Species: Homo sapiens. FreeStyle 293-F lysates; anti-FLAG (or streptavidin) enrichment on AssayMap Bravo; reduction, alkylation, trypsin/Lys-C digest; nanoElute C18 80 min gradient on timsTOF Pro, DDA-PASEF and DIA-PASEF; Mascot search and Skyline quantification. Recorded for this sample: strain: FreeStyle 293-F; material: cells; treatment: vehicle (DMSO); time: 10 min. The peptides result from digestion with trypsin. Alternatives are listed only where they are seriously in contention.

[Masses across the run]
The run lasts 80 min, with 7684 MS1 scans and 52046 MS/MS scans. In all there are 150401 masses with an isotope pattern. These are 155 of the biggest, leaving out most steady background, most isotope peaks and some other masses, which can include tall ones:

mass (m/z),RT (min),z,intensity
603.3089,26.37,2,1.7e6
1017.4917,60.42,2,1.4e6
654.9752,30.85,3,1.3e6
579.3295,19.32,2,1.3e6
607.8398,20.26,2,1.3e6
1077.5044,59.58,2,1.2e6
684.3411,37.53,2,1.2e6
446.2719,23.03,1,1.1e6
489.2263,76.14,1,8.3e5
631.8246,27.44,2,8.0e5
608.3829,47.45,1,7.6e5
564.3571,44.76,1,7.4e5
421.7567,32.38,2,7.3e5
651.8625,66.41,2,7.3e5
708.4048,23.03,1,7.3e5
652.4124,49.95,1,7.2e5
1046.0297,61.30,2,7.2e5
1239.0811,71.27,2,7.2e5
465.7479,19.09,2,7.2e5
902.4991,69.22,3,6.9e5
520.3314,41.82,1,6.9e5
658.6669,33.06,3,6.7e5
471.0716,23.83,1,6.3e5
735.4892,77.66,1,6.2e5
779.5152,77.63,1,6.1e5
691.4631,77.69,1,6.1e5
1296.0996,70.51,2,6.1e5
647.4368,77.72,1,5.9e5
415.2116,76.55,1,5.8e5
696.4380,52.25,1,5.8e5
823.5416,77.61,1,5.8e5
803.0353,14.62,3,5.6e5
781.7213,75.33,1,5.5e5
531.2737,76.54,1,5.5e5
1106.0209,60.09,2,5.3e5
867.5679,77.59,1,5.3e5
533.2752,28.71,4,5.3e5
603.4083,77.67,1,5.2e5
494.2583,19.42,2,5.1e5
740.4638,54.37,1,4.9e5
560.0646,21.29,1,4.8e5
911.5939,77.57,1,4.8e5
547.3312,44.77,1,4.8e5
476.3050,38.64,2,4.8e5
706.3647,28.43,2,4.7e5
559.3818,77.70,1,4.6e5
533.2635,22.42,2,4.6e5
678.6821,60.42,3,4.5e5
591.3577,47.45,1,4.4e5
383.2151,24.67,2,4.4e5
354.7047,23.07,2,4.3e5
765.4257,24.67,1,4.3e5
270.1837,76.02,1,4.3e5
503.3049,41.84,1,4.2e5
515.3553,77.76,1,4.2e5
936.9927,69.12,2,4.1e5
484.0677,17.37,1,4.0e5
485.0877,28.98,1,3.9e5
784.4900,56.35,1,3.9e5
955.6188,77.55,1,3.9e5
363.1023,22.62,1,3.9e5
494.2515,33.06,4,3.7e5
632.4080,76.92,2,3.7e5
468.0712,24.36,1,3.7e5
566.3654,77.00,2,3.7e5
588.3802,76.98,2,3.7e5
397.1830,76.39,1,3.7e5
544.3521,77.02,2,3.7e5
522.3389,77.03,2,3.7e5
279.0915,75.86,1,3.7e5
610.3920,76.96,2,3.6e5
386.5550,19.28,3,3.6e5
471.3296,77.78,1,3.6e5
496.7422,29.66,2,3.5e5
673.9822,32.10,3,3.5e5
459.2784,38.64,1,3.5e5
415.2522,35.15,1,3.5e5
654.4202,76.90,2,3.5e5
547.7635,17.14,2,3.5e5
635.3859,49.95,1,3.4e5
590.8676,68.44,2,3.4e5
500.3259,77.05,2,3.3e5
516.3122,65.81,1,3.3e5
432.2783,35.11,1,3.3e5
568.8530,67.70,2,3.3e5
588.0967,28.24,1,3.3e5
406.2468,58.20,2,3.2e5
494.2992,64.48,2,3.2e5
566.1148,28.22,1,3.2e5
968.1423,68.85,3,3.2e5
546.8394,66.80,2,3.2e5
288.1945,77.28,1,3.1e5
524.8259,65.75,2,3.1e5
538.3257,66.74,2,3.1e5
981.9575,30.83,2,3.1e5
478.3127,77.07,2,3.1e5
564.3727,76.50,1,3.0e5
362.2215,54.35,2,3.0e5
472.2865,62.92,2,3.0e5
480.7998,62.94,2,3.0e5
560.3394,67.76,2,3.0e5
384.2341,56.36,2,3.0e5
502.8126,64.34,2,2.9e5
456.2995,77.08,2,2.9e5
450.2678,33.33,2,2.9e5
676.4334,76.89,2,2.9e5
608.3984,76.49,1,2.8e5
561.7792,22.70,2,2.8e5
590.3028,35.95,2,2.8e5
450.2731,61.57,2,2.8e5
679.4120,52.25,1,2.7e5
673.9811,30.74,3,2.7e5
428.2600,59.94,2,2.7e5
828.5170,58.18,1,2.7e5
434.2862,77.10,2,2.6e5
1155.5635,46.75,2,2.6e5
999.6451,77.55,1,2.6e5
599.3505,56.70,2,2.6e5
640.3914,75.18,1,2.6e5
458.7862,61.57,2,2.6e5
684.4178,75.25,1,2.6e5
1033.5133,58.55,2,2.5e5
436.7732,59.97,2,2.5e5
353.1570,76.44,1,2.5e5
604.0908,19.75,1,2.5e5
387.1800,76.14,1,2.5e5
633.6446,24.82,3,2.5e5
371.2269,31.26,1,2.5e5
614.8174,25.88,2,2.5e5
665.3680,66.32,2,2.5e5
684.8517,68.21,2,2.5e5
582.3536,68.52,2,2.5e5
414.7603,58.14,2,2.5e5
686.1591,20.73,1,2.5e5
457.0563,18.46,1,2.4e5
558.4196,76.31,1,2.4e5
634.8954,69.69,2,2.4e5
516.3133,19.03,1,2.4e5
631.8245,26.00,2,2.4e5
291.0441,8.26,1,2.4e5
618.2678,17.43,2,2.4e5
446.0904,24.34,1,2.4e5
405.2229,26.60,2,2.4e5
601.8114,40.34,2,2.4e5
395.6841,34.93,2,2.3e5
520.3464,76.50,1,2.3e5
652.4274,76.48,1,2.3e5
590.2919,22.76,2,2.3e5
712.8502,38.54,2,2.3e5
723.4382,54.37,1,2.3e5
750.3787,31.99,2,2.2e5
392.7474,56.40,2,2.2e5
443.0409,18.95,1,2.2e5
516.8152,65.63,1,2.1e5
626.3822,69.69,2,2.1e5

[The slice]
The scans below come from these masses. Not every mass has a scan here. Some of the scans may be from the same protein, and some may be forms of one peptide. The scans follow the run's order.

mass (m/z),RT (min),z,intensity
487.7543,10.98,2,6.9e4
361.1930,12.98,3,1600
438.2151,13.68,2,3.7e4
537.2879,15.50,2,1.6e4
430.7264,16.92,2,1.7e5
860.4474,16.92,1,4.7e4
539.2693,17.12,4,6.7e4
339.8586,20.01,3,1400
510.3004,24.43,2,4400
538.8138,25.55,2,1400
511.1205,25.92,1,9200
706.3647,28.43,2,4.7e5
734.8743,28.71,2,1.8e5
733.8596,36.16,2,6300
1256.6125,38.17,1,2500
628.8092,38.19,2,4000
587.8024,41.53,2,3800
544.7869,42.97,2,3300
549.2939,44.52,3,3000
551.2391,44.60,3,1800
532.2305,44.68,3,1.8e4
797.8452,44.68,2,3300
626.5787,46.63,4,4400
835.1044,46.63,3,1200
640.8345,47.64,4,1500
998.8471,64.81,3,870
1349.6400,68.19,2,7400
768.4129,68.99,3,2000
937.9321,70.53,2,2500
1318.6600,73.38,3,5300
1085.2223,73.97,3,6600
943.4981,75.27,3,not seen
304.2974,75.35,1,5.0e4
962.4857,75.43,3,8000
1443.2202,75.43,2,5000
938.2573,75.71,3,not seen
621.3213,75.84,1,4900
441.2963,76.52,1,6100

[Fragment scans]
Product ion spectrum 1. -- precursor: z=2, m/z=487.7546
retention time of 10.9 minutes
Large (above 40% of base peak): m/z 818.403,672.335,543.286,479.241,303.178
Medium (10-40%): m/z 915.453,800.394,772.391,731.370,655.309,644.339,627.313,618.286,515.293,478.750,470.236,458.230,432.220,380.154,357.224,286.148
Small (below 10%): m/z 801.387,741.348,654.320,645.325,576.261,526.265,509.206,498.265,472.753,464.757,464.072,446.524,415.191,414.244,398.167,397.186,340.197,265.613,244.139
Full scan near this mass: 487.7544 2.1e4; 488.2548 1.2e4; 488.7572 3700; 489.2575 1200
Proposed sequence: RSLGEEQR, probability 99%
Fragment ions: 244.139 [b2]; 286.148 [y2-NH3]; 303.178 [y2]; 340.197 [b3-NH3]; 357.224 [b3]; 414.244 [b4]; 415.191 [y3-NH3]; 432.220 [y3]; 478.750 [parent-H2O++]; 479.241 [parent-NH3++]; 515.293 [a5]; 526.265 [b5-NH3]; 543.286 [b5]; 618.286 [y5]; 644.339 [a6]; 654.320 [b6-H2O]; 655.309 [b6-NH3]; 672.335 [b6]; 731.370 [y6]; 772.391 [a7]; 800.394 [b7]; 801.387 [y7-NH3]; 818.403 [y7]

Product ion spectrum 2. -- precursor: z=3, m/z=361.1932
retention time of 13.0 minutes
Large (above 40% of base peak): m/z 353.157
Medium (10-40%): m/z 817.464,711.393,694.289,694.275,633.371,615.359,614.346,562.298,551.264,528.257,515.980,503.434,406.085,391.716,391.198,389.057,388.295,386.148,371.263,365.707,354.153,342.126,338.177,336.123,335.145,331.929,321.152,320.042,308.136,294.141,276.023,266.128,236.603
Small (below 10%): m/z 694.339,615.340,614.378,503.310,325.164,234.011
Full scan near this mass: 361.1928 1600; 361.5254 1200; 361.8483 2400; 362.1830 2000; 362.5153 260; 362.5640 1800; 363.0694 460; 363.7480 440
Proposed sequence: [Carbamidomethyl]-HASPEDIKK, probability 25% or H[Carbamidomethyl]ASPEDIKK, probability 10%
Fragment ions (best match): 266.128 [b2]; 325.164 [a3]; 335.145 [b3-H2O]; 353.157 [b3]; 371.263 [y3-NH3]; 388.295 [y3]; 503.310 [y4]; 614.346 [y5-H2O]; 615.340 [y5-NH3]; 694.275 [b6]; 711.393 [y6-H2O]

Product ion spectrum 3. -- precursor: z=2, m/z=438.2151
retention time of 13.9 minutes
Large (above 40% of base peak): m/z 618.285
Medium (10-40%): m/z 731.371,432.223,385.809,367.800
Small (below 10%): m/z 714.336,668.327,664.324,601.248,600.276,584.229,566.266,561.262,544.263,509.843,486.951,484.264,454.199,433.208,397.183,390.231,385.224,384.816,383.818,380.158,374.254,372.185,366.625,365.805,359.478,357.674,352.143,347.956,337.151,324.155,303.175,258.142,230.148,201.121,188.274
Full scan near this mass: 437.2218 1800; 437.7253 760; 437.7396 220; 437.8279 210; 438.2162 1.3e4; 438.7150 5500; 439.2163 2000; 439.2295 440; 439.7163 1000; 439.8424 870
Proposed sequence: no reliable match

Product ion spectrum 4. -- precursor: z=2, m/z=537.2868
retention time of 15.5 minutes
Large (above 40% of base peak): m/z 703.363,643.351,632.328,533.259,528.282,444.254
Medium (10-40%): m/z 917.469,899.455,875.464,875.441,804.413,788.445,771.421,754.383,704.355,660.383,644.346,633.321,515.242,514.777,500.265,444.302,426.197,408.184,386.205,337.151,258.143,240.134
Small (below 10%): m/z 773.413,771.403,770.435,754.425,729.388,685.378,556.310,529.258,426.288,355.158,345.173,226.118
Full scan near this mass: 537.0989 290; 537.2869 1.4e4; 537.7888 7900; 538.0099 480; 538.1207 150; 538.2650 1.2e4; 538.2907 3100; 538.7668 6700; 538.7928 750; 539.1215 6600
Proposed sequence: [Carbamidomethyl]-EVQSEIRR, probability 65% or E[Carbamidomethyl]VQSEIRR, probability 20%
Fragment ions (best match): 258.143 [a2]; 386.205 [a3]; 444.254 [y7++]; 444.302 [y3]; 528.282 [parent-H2O++]; 556.310 [y4-NH3]; 643.351 [y5-NH3]; 660.383 [y5]; 770.435 [y6-H2O]; 771.403 [y6-NH3]; 788.445 [y6]; 899.455 [b7]

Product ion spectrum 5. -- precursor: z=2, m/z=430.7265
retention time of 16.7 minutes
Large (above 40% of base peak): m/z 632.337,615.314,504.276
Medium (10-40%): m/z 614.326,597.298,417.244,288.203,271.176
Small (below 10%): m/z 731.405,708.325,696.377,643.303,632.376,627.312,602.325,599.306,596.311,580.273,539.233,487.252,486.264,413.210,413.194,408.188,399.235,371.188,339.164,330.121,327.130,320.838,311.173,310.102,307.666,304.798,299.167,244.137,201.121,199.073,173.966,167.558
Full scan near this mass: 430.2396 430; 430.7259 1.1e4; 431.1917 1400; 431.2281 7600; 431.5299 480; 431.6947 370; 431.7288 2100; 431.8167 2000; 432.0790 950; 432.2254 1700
Proposed sequence: EVQSEIR, probability 99%
Fragment ions: 201.121 [a2]; 271.176 [y2-NH3]; 288.203 [y2]; 307.666 [y5-H2O++]; 339.164 [b3-H2O]; 399.235 [y3-H2O]; 417.244 [y3]; 486.264 [y4-H2O]; 487.252 [y4-NH3]; 504.276 [y4]; 614.326 [y5-H2O]; 615.314 [y5-NH3]; 632.337 [y5]; 731.405 [y6]

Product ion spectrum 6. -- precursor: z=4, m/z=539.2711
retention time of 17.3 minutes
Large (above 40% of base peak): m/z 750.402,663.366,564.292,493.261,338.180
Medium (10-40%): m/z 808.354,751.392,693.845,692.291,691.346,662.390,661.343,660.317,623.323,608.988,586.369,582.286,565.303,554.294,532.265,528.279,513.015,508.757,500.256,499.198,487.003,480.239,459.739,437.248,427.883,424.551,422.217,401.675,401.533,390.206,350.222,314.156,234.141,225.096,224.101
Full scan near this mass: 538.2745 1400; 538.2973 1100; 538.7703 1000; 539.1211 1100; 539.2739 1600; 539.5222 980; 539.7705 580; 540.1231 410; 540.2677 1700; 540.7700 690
Proposed sequence: not identified

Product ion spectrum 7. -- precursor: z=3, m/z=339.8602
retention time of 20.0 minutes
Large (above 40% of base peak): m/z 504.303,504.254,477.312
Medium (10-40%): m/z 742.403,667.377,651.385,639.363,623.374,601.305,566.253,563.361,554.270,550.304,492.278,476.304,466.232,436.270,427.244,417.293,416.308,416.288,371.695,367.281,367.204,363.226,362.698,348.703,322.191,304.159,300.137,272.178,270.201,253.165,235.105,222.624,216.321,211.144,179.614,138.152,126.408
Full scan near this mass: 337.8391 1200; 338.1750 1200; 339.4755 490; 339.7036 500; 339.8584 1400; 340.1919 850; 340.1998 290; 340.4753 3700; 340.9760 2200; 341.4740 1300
Proposed sequence: FLRPHYGK, probability 85%
Fragment ions: 367.204 [y3]; 427.244 [y7-NH3++]; 504.254 [y4]; 601.305 [y5]; 623.374 [a5]; 651.385 [b5]

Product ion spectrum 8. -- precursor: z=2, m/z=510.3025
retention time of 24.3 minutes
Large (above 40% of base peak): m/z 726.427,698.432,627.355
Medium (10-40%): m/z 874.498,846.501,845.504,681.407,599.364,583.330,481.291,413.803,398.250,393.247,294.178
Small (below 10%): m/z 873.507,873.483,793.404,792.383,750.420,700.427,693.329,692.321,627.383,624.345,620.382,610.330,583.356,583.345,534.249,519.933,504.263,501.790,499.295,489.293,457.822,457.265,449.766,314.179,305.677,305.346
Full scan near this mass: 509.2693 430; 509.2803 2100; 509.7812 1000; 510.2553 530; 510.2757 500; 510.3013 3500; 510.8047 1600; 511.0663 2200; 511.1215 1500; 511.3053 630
Proposed sequence: RLQTQVFK, probability 99%
Fragment ions: 294.178 [y2]; 314.179 [b5++]; 393.247 [y3]; 398.250 [b3]; 481.291 [b4-H2O]; 499.295 [b4]; 501.790 [parent-NH3++]; 599.364 [a5]; 610.330 [b5-NH3]; 627.355 [b5]; 726.427 [b6]; 750.420 [y6]; 845.504 [y7-H2O]; 873.483 [b7]

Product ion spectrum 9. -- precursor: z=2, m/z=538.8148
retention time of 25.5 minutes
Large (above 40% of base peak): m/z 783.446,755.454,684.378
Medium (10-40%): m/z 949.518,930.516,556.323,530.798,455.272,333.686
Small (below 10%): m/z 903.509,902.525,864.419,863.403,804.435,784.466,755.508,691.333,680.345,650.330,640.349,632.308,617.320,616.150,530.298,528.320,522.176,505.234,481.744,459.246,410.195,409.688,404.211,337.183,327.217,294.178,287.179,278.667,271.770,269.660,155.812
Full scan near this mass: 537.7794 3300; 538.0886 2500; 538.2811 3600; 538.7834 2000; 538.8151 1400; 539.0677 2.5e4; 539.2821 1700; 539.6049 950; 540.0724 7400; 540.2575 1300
Compared with scan 8, the neutral mass is about 57.02 Da heavier. The peaks in common include scan 8's y2. Shifted by that mass: scan 8's b3 to 455.272, b4 to 556.323, b5 to 684.378, b6 to 783.446, b7 to 930.516.
Proposed sequence: [Carbamidomethyl]-RLQTQVFK, probability 60%
Fragment ions: 269.660 [b4-H2O++]; 278.667 [b4++]; 294.178 [y2]; 327.217 [b2]; 333.686 [b5-H2O++]; 455.272 [b3]; 530.298 [parent-NH3++]; 556.323 [b4]; 684.378 [b5]; 755.454 [a6]; 783.446 [b6]; 902.525 [a7]; 930.516 [b7]

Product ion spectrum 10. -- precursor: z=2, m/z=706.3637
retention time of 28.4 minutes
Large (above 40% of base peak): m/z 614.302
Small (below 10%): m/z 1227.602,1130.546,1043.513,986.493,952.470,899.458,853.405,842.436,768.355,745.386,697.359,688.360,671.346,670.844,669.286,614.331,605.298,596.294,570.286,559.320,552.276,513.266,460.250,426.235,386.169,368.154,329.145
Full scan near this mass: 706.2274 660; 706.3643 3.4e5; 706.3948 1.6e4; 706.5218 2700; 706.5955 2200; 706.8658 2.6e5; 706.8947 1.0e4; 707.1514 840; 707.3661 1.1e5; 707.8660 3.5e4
Proposed sequence: ALPSGSGPGEVPTSR, probability 99%
Fragment ions: 329.145 [internal PSGS]; 386.169 [internal PSGSG]; 426.235 [b5]; 460.250 [y4]; 513.266 [b6]; 552.276 [b7-H2O]; 559.320 [y5]; 570.286 [b7]; 605.298 [y13-H2O++]; 614.302 [y13++]; 670.844 [y14++]; 671.346 [y14++ M+1]; 688.360 [y6]; 697.359 [parent-H2O++]; 745.386 [y7]; 842.436 [y8]; 853.405 [b10]; 899.458 [y9]; 952.470 [b11]; 986.493 [y10]; 1043.513 [y11]; 1130.546 [y12]; 1227.602 [y13]

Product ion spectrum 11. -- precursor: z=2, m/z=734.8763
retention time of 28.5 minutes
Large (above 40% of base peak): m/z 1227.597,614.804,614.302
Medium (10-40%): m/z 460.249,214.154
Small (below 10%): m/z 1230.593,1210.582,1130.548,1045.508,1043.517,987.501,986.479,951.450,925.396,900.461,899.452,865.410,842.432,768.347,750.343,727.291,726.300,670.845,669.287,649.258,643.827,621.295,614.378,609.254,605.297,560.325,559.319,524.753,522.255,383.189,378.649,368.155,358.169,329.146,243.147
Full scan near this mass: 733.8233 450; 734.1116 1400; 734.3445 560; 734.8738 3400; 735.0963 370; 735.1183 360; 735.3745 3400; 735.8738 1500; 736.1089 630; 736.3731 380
Proposed sequence: no confident match

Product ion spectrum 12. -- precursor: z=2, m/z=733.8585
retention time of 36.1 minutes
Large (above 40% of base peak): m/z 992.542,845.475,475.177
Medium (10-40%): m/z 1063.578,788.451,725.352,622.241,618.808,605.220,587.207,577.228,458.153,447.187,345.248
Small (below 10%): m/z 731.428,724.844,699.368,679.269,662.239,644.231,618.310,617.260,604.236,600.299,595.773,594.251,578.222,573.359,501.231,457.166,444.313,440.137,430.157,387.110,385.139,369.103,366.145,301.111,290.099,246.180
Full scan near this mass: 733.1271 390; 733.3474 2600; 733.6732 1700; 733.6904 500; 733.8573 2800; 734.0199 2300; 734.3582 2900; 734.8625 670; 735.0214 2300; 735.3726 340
Proposed sequence: DNSNFTC[Carbamidomethyl]LVAIGR, probability 60%
Fragment ions: 578.222 [b5]; 662.239 [b6-NH3]; 679.269 [b6]; 724.844 [parent-H2O++]; 725.352 [parent-NH3++]; 788.451 [y7]

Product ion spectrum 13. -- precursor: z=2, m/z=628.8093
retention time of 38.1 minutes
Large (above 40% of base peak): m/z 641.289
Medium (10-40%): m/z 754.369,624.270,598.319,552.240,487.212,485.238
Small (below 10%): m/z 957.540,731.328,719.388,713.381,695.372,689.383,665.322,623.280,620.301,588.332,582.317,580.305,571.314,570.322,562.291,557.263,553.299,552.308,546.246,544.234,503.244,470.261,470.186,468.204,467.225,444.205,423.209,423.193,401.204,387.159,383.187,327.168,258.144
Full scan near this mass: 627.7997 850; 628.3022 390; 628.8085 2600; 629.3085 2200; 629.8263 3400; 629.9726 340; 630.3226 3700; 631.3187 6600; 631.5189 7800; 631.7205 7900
Proposed sequence: GLSSGTLPGPGNEA, probability 90%
Fragment ions: 258.144 [b3]; 327.168 [b4-H2O]; 470.186 [y5-NH3]; 485.238 [b6-H2O]; 487.212 [y5]; 503.244 [b6]; 544.234 [y6]; 552.240 [internal PGPGNE]; 598.319 [b7-H2O]; 623.280 [y7-H2O]; 641.289 [y7]; 695.372 [b8-H2O]; 713.381 [b8]; 754.369 [y8]

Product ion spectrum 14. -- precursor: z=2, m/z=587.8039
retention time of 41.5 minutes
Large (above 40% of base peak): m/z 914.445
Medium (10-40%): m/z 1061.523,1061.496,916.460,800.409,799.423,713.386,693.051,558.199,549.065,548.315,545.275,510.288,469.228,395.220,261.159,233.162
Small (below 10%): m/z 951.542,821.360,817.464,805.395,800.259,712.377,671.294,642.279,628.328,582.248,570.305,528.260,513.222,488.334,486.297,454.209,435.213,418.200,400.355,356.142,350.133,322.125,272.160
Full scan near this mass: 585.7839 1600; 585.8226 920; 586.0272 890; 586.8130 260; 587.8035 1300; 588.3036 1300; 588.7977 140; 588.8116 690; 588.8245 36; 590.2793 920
Proposed sequence: IFDSPEELPK, probability 99%
Fragment ions: 233.162 [a2]; 261.159 [b2]; 350.133 [internal FDS]; 469.228 [internal PEEL]; 486.297 [y4]; 671.294 [b6-H2O]; 712.377 [y6]; 799.423 [y7]; 914.445 [y8]; 1061.523 [y9]

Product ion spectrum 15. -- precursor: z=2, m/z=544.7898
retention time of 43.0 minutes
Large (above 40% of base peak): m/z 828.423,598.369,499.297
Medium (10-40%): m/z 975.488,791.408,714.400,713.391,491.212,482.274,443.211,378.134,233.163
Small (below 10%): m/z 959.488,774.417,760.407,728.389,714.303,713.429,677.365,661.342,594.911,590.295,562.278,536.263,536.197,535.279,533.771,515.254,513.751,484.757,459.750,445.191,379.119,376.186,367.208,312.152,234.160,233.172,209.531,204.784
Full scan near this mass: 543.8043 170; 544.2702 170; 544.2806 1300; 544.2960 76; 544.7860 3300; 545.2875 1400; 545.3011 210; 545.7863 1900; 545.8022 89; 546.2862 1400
Proposed sequence: LFDDVPQVR, probability 99%
Fragment ions: 233.163 [a2]; 312.152 [internal DVP]; 376.186 [b3]; 482.274 [y4-NH3]; 491.212 [b4]; 499.297 [y4]; 598.369 [y5]; 713.391 [y6]; 828.423 [y7]; 975.488 [y8]

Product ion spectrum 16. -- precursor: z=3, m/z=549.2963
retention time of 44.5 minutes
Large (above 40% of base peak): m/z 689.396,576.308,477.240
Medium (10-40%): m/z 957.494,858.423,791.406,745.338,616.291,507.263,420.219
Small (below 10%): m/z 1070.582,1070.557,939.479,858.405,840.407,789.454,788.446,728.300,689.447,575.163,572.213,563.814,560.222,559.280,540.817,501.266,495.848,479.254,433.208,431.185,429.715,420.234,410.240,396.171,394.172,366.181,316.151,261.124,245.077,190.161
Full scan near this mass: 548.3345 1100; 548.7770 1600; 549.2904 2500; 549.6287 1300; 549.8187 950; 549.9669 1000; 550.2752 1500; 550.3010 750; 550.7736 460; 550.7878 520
Proposed sequence: unassigned

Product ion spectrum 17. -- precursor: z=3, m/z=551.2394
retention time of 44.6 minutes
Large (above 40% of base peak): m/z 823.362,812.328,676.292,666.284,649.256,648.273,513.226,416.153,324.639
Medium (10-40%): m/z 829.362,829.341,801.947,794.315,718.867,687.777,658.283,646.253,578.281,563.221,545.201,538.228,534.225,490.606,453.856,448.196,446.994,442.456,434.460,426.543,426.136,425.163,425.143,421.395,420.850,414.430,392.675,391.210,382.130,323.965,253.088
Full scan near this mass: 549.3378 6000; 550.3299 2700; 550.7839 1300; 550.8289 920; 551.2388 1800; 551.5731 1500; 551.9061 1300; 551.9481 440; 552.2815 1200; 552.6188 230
Proposed sequence: [Carbamidomethyl]-QLHDDYFYHDEL, probability 20% or QLH[Carbamidomethyl]DDYFYHDEL, probability 15%
Fragment ions (best match): 324.639 [b5-H2O++]; 416.153 [internal YHD]; 448.196 [internal FYH]; 513.226 [y4]; 534.225 [b4-NH3]; 545.201 [internal YHDE]; 563.221 [internal FYHD]; 648.273 [b5-H2O]; 649.256 [b5-NH3]; 658.283 [y5-H2O]; 666.284 [b5]; 676.292 [y5]; 687.777 [b10-NH3++]; 812.328 [b6-NH3]; 823.362 [y6]; 829.341 [b6]

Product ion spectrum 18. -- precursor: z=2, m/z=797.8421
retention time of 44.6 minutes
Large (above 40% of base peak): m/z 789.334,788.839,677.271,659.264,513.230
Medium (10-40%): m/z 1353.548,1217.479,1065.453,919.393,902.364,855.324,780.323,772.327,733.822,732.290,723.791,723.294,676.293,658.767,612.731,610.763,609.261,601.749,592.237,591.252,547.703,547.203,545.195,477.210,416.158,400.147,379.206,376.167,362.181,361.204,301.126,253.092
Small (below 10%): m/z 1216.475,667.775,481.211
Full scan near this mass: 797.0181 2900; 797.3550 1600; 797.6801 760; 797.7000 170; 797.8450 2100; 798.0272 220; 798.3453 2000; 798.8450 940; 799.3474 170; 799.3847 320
Proposed sequence: QLHDDYFYHDEL, probability 99%
Fragment ions: 253.092 [internal HD]; 362.181 [b3-NH3]; 376.167 [y3]; 379.206 [b3]; 416.158 [internal YHD]; 477.210 [b4-NH3]; 513.230 [y4]; 545.195 [internal YHDE]; 591.252 [b5-H2O]; 592.237 [b5-NH3]; 601.749 [b9-NH3++]; 609.261 [b5]; 658.767 [b10-H2O++]; 659.264 [b10-NH3++]; 667.775 [b10++]; 676.293 [y5]; 677.271 [y10++]; 723.294 [b11-H2O++]; 723.791 [b11-NH3++]; 732.290 [b11++]; 733.822 [y11++]; 772.327 [b6]; 788.839 [parent-H2O++]; 789.334 [parent-NH3++]; 902.364 [b7-NH3]; 919.393 [b7]; 1216.475 [y9]; 1353.548 [y10]

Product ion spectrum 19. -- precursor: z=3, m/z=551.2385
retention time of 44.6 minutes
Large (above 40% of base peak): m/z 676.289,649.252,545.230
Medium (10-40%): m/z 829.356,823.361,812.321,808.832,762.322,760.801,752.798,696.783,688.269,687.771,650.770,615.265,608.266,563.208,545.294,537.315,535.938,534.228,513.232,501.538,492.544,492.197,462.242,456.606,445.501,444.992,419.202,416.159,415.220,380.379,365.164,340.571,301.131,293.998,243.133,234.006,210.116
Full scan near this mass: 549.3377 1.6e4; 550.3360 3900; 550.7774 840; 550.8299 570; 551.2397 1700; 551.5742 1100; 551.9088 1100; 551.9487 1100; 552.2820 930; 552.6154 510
Proposed sequence: QLH[Carbamidomethyl]DDYFYHDEL, probability 30% or [Carbamidomethyl]-QLHDDYFYHDEL, probability 5%
Fragment ions (best match): 243.133 [y2-H2O]; 301.131 [internal YH]; 419.202 [b3-NH3]; 513.232 [y4]; 534.228 [b4-NH3]; 545.230 [parent-H2O+++]; 649.252 [b5-NH3]; 676.289 [y5]; 687.771 [b10-NH3++]; 688.269 [b10-NH3++ M+1]; 696.783 [y10-H2O++]; 760.801 [b11++]; 762.322 [y11++]; 812.321 [b6-NH3]; 823.361 [y6]; 829.356 [b6]

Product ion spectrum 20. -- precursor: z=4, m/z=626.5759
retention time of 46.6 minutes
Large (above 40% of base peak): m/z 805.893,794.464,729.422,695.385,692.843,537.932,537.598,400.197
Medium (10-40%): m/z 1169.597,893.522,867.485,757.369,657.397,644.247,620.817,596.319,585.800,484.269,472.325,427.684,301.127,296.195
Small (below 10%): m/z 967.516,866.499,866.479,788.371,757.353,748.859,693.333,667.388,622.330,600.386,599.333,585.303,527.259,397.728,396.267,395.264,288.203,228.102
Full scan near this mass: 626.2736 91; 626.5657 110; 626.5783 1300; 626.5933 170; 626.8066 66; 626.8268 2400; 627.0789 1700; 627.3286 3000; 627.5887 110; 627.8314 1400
Proposed sequence: YHVPVVVVPEGSASDTHEQAILR, probability 99%
Fragment ions: 288.203 [y2]; 296.195 [internal VPV]; 301.127 [b2]; 395.264 [internal VPVV]; 397.728 [b7++]; 400.197 [b3]; 472.325 [y4]; 484.269 [y8++]; 537.598 [y15+++]; 537.932 [y15+++ M+1]; 585.303 [y10++]; 585.800 [y10++ M+1]; 596.319 [b5]; 600.386 [y5]; 620.817 [y11++]; 622.330 [parent-NH3++++]; 667.388 [a6]; 692.843 [y13++]; 695.385 [b6]; 729.422 [y6]; 748.859 [y14-NH3++]; 757.369 [y14++]; 794.464 [b7]; 805.893 [y15++]; 866.479 [y7]; 893.522 [b8]; 967.516 [y8]; 1169.597 [y10]

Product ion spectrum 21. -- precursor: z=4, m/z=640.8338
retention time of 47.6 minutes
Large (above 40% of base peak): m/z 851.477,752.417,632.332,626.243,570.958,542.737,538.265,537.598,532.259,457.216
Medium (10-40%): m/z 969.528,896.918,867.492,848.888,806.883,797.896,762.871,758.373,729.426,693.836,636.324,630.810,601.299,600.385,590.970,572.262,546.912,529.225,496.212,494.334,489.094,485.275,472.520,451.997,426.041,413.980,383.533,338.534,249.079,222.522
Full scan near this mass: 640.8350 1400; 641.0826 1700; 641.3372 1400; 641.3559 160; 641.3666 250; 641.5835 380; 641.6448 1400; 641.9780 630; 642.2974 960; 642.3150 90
Proposed sequence: [Carbamidomethyl]-YHVPVVVVPEGSASDTHEQAILR, probability 35%
Fragment ions: 457.216 [b3]; 494.334 [internal PVVVV]; 496.212 [internal THEQ]; 529.225 [internal PEGSAS]; 537.598 [y15+++]; 600.385 [y5]; 636.324 [parent-H2O++++]; 729.426 [y6]; 752.417 [b6]; 758.373 [b21+++]; 851.477 [b7]

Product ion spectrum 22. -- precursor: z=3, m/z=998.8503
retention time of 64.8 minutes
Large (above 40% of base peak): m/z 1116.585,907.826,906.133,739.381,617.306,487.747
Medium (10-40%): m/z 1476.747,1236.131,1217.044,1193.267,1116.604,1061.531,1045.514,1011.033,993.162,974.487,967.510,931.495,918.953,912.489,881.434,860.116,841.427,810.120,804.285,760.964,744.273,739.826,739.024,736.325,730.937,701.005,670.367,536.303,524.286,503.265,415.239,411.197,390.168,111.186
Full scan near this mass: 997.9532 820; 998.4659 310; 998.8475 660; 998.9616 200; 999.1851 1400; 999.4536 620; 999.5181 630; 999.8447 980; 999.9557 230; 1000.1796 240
Proposed sequence: unidentified

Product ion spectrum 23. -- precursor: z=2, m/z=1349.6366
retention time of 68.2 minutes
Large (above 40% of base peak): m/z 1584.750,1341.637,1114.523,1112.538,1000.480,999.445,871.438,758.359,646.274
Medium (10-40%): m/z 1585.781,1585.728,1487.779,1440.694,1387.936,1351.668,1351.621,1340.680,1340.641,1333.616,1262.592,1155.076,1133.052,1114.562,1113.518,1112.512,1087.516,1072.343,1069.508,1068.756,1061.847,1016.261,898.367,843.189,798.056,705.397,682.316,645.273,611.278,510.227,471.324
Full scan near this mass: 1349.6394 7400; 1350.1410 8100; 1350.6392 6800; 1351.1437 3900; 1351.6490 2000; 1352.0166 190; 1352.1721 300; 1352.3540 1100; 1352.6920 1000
Proposed sequence: [Carbamidomethyl]-LSEEEILENPDLFLTSEATDYGR, probability 40%
Fragment ions: 510.227 [y4]; 611.278 [y5]; 645.273 [b5]; 682.316 [y6]; 758.359 [b6]; 871.438 [b7]; 999.445 [y9]; 1000.480 [b8]; 1112.512 [y10]; 1114.523 [b9]; 1340.641 [parent-H2O++]; 1584.750 [y14]

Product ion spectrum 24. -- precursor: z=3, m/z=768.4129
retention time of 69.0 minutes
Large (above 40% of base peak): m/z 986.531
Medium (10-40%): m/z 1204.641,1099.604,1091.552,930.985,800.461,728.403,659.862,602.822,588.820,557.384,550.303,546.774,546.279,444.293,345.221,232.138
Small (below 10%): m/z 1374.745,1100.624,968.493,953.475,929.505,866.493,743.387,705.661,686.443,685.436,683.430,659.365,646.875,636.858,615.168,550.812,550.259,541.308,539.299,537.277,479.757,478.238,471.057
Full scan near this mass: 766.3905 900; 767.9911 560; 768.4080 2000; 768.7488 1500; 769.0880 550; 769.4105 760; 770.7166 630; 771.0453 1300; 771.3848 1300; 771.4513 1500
Proposed sequence: FDRPLVTFDLLGEDQLVLGR, probability 99%
Fragment ions: 232.138 [y2]; 345.221 [y3]; 444.293 [y4]; 479.757 [b8-H2O++]; 537.277 [b9-H2O++]; 541.308 [y10-H2O++]; 546.279 [b9++]; 550.303 [y10++]; 557.384 [y5]; 602.822 [b10++]; 659.365 [b11++]; 685.436 [y6]; 728.403 [b6]; 743.387 [b13-H2O++]; 800.461 [y7]; 929.505 [y8]; 986.531 [y9]; 1091.552 [b9]; 1099.604 [y10]; 1204.641 [b10]; 1374.745 [b12]

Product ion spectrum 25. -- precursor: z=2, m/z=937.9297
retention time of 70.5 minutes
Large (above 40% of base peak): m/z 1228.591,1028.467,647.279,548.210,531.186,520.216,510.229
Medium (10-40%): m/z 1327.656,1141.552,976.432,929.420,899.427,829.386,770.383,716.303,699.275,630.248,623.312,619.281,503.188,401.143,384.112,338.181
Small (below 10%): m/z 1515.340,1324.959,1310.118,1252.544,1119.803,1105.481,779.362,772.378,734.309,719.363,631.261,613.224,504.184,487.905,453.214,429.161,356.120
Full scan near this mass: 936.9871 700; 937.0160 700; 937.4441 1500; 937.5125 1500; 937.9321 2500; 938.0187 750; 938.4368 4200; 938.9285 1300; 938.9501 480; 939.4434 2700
Proposed sequence: [Carbamidomethyl]-NGDGFVSLEEFLGDYR, probability 30% or NGD[Carbamidomethyl]GFVSLEEFLGDYR, probability 15%
Fragment ions (best match): 338.181 [y2]; 384.112 [b4-NH3]; 401.143 [b4]; 453.214 [y3]; 510.229 [y4]; 520.216 [a5]; 531.186 [b5-NH3]; 548.210 [b5]; 619.281 [a6]; 623.312 [y5]; 630.248 [b6-NH3]; 647.279 [b6]; 716.303 [b7-H2O]; 734.309 [b7]; 770.383 [y6]; 829.386 [b8-H2O]; 899.427 [y7]; 929.420 [parent-NH3++]; 976.432 [b9]; 1028.467 [y8]; 1105.481 [b10]; 1141.552 [y9]; 1228.591 [y10]; 1252.544 [b11]; 1327.656 [y11]

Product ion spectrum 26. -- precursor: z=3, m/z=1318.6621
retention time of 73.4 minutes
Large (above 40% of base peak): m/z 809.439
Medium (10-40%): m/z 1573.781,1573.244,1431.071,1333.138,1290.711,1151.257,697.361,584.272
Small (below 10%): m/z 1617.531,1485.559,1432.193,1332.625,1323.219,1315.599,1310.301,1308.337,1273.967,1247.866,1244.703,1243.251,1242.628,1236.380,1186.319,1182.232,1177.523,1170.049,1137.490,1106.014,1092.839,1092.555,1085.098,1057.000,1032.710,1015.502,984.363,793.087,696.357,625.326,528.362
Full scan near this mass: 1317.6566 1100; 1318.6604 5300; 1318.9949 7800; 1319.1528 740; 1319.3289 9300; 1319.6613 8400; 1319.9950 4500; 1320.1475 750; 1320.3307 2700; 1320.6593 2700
Proposed sequence: LDPQELLPWVVPNNQGIAQEEALHLIDEMDLNGDK, probability 60%
Fragment ions: 696.357 [b6]; 809.439 [b7]; 1092.555 [b9]; 1106.014 [y20++]; 1170.049 [y21++]; 1290.711 [b11]; 1332.625 [y24++]; 1573.244 [y28++]

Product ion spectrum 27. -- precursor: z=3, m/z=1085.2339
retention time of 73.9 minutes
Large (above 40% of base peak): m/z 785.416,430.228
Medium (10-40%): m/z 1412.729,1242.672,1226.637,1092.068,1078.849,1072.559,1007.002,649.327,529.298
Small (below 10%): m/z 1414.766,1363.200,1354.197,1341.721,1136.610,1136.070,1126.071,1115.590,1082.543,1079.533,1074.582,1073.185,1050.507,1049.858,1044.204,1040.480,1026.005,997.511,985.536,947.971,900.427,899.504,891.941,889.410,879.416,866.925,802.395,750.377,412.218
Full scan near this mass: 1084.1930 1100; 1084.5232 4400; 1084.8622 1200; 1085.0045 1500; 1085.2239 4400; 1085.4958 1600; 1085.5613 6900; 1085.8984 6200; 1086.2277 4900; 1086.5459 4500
Proposed sequence: ASLDRPFTNLESAFYSIVGLSSLGAQVPDAK, probability 90%
Fragment ions: 412.218 [y4-H2O]; 430.228 [y4]; 529.298 [y5]; 785.416 [y8]; 900.427 [b16++]; 947.971 [b17-H2O++]; 985.536 [y10]; 997.511 [b18-H2O++]; 1026.005 [b19-H2O++]; 1072.559 [y11]; 1079.533 [parent-NH3+++]; 1082.543 [b20-H2O++]; 1115.590 [b10]; 1126.071 [b21-H2O++]; 1226.637 [b11-H2O]; 1242.672 [y13]; 1341.721 [y14]; 1354.197 [b26-H2O++]; 1363.200 [b26++]; 1412.729 [b27++]

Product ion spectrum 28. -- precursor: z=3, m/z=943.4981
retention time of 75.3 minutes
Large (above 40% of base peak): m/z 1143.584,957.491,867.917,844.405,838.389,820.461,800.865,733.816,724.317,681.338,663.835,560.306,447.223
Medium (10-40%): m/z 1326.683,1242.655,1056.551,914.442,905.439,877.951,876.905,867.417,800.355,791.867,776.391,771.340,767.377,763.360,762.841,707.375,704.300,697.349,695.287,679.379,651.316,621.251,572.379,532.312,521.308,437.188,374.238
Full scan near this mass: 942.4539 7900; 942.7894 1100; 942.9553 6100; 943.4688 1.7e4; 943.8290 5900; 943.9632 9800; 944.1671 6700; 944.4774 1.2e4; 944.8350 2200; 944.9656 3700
Proposed sequence: LGFEIFLSSFQGFLVSVLYC[Carbamidomethyl]FINK, probability 99%
Fragment ions: 374.238 [y3]; 437.188 [internal LYC[Carbamidomethyl]]; 447.223 [b4]; 521.308 [y4]; 532.312 [a5]; 560.306 [b5]; 679.379 [a6]; 681.338 [y5]; 707.375 [b6]; 820.461 [b7]; 844.405 [y6]; 957.491 [y7]; 1056.551 [y8]; 1143.584 [y9]; 1242.655 [y10]; 1326.683 [b12]

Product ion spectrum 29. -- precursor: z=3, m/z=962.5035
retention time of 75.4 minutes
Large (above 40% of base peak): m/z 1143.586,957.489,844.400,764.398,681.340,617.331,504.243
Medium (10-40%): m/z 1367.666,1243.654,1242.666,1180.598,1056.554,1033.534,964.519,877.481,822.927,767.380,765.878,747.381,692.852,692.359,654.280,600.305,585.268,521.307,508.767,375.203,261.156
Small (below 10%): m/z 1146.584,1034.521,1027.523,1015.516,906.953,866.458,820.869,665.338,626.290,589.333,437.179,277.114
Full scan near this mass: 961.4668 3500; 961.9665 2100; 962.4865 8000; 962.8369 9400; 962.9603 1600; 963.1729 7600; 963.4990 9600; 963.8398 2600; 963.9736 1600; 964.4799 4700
Compared with scan 28, this peptide measures about 57.02 Da heavier. Recurring here: scan 28's y4, y5, y6, y7, y8, y9 and y10. Shifted by that mass: scan 28's b4 to 504.243, b5 to 617.331, b6 to 764.398, b7 to 877.481.
Proposed sequence: [Carbamidomethyl]-LGFEIFLSSFQGFLVSVLYC[Carbamidomethyl]FINK, probability 75%
Fragment ions: 261.156 [y2]; 375.203 [b3]; 504.243 [b4]; 521.307 [y4]; 589.333 [a5]; 617.331 [b5]; 681.340 [y5]; 764.398 [b6]; 844.400 [y6]; 877.481 [b7]; 957.489 [y7]; 964.519 [b8]; 1033.534 [b9-H2O]; 1056.554 [y8]; 1143.586 [y9]; 1180.598 [b10-H2O]; 1242.666 [y10]

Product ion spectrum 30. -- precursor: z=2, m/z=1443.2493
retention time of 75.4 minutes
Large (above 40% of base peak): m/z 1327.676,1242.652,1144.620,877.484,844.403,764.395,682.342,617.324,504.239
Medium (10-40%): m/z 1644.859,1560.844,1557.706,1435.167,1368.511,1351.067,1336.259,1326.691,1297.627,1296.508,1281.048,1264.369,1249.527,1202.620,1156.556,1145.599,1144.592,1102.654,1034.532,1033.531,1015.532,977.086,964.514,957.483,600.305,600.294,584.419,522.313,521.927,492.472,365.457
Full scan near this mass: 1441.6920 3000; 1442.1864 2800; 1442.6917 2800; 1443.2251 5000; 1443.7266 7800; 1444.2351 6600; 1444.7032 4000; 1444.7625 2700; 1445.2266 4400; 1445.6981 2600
Proposed sequence: [Carbamidomethyl]-LGFEIFLSSFQGFLVSVLYC[Carbamidomethyl]FINK, probability 40%
Fragment ions: 504.239 [b4]; 617.324 [b5]; 764.395 [b6]; 844.403 [y6]; 877.484 [b7]; 957.483 [y7]; 964.514 [b8]; 1033.531 [b9-H2O]; 1034.532 [b9-H2O M+1]; 1242.652 [y10]; 1326.691 [b11]

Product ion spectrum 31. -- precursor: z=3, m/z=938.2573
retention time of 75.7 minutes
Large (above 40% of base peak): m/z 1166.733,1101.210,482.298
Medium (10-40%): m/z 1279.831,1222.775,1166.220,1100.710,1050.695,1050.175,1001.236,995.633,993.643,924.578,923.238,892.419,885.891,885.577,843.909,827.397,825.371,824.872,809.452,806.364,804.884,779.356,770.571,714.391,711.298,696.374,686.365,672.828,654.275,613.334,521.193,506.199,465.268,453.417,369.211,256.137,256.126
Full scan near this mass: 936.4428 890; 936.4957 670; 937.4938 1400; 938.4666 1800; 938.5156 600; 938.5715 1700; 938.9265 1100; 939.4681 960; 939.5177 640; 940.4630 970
Proposed sequence: [Carbamidomethyl]-TPILMTILINFLIFIRILGILLSK, probability 35%
Fragment ions: 256.126 [b2]; 369.211 [b3]; 482.298 [b4]; 613.334 [b5]; 696.374 [b6-H2O]; 714.391 [b6]; 809.452 [b7-H2O]; 993.643 [y17++]; 1050.175 [y18++]; 1100.710 [y19++]; 1166.220 [y20++]; 1222.775 [y21++]

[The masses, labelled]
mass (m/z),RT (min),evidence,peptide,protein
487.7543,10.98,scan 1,RSLGEEQR,GIPR
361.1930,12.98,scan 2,[Carbamidomethyl]-HASPEDIKK (only a guess),"DNAJB6, if the peptide is right"
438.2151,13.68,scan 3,unassigned,-
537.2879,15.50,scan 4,[Carbamidomethyl]-EVQSEIRR (site uncertain),GIPR (or a close relative)
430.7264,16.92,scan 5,EVQSEIR,GIPR (or a close relative)
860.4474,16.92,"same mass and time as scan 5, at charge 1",EVQSEIR,GIPR (or a close relative)
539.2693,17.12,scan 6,unassigned,-
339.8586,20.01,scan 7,FLRPHYGK,PSMD2
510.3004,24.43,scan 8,RLQTQVFK,RPS9
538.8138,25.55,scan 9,[Carbamidomethyl]-RLQTQVFK (uncertain),"RPS9, if the peptide is right"
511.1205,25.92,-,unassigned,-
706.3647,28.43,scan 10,ALPSGSGPGEVPTSR,GIPR
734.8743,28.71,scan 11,unassigned,-
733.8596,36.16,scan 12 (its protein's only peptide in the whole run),DNSNFTC[Carbamidomethyl]LVAIGR (uncertain),"BMAL2, if the peptide is right (rests on one peptide)"
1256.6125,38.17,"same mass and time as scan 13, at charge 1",GLSSGTLPGPGNEA,GIPR
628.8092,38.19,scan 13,GLSSGTLPGPGNEA,GIPR
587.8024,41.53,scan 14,IFDSPEELPK,NUP214
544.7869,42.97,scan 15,LFDDVPQVR,DNAAF5
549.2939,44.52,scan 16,unassigned,-
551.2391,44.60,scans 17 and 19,QLH[Carbamidomethyl]DDYFYHDEL (only a guess),"RCN2, if the peptide is right"
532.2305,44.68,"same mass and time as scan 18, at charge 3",QLHDDYFYHDEL,RCN2
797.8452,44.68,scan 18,QLHDDYFYHDEL,RCN2
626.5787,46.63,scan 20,YHVPVVVVPEGSASDTHEQAILR,RPN2
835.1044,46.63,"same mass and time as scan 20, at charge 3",YHVPVVVVPEGSASDTHEQAILR,RPN2
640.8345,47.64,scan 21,[Carbamidomethyl]-YHVPVVVVPEGSASDTHEQAILR (only a guess),"RPN2, if the peptide is right"
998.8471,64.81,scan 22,unassigned,-
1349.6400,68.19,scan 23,[Carbamidomethyl]-LSEEEILENPDLFLTSEATDYGR (only a guess),"RCN2, if the peptide is right"
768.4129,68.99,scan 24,FDRPLVTFDLLGEDQLVLGR,TELO2
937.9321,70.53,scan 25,[Carbamidomethyl]-NGDGFVSLEEFLGDYR (only a guess),"RCN2, if the peptide is right"
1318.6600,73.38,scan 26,LDPQELLPWVVPNNQGIAQEEALHLIDEMDLNGDK (uncertain),"RCN2, if the peptide is right"
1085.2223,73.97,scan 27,ASLDRPFTNLESAFYSIVGLSSLGAQVPDAK,RPN2
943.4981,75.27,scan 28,LGFEIFLSSFQGFLVSVLYC[Carbamidomethyl]FINK,GIPR
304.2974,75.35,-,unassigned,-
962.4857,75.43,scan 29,[Carbamidomethyl]-LGFEIFLSSFQGFLVSVLYC[Carbamidomethyl]FINK (uncertain),"GIPR, if the peptide is right"
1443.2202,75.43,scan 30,[Carbamidomethyl]-LGFEIFLSSFQGFLVSVLYC[Carbamidomethyl]FINK (only a guess),"GIPR, if the peptide is right"
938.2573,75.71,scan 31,[Carbamidomethyl]-TPILMTILINFLIFIRILGILLSK (only a guess),"GIPR, if the peptide is right"
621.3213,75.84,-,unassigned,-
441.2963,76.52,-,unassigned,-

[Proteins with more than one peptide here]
- Scans 1, 4, 5, 10, 13 and 28: 6 peptides of Gastric inhibitory polypeptide receptor (GIPR, P48546). These scans cover residues 374-405, 414-421 and 430-458 of its 466 residues. 2 of the peptides could also come from a close relative. Scans 29, 30 and 31 may belong here too.
- Scans 20 and 27: 2 peptides of Dolichyl-diphosphooligosaccharide--protein glycosyltransferase subunit 2 (RPN2, P04844). These scans cover residues 39-69 and 267-289 of its 631 residues. Scan 21 may belong here too.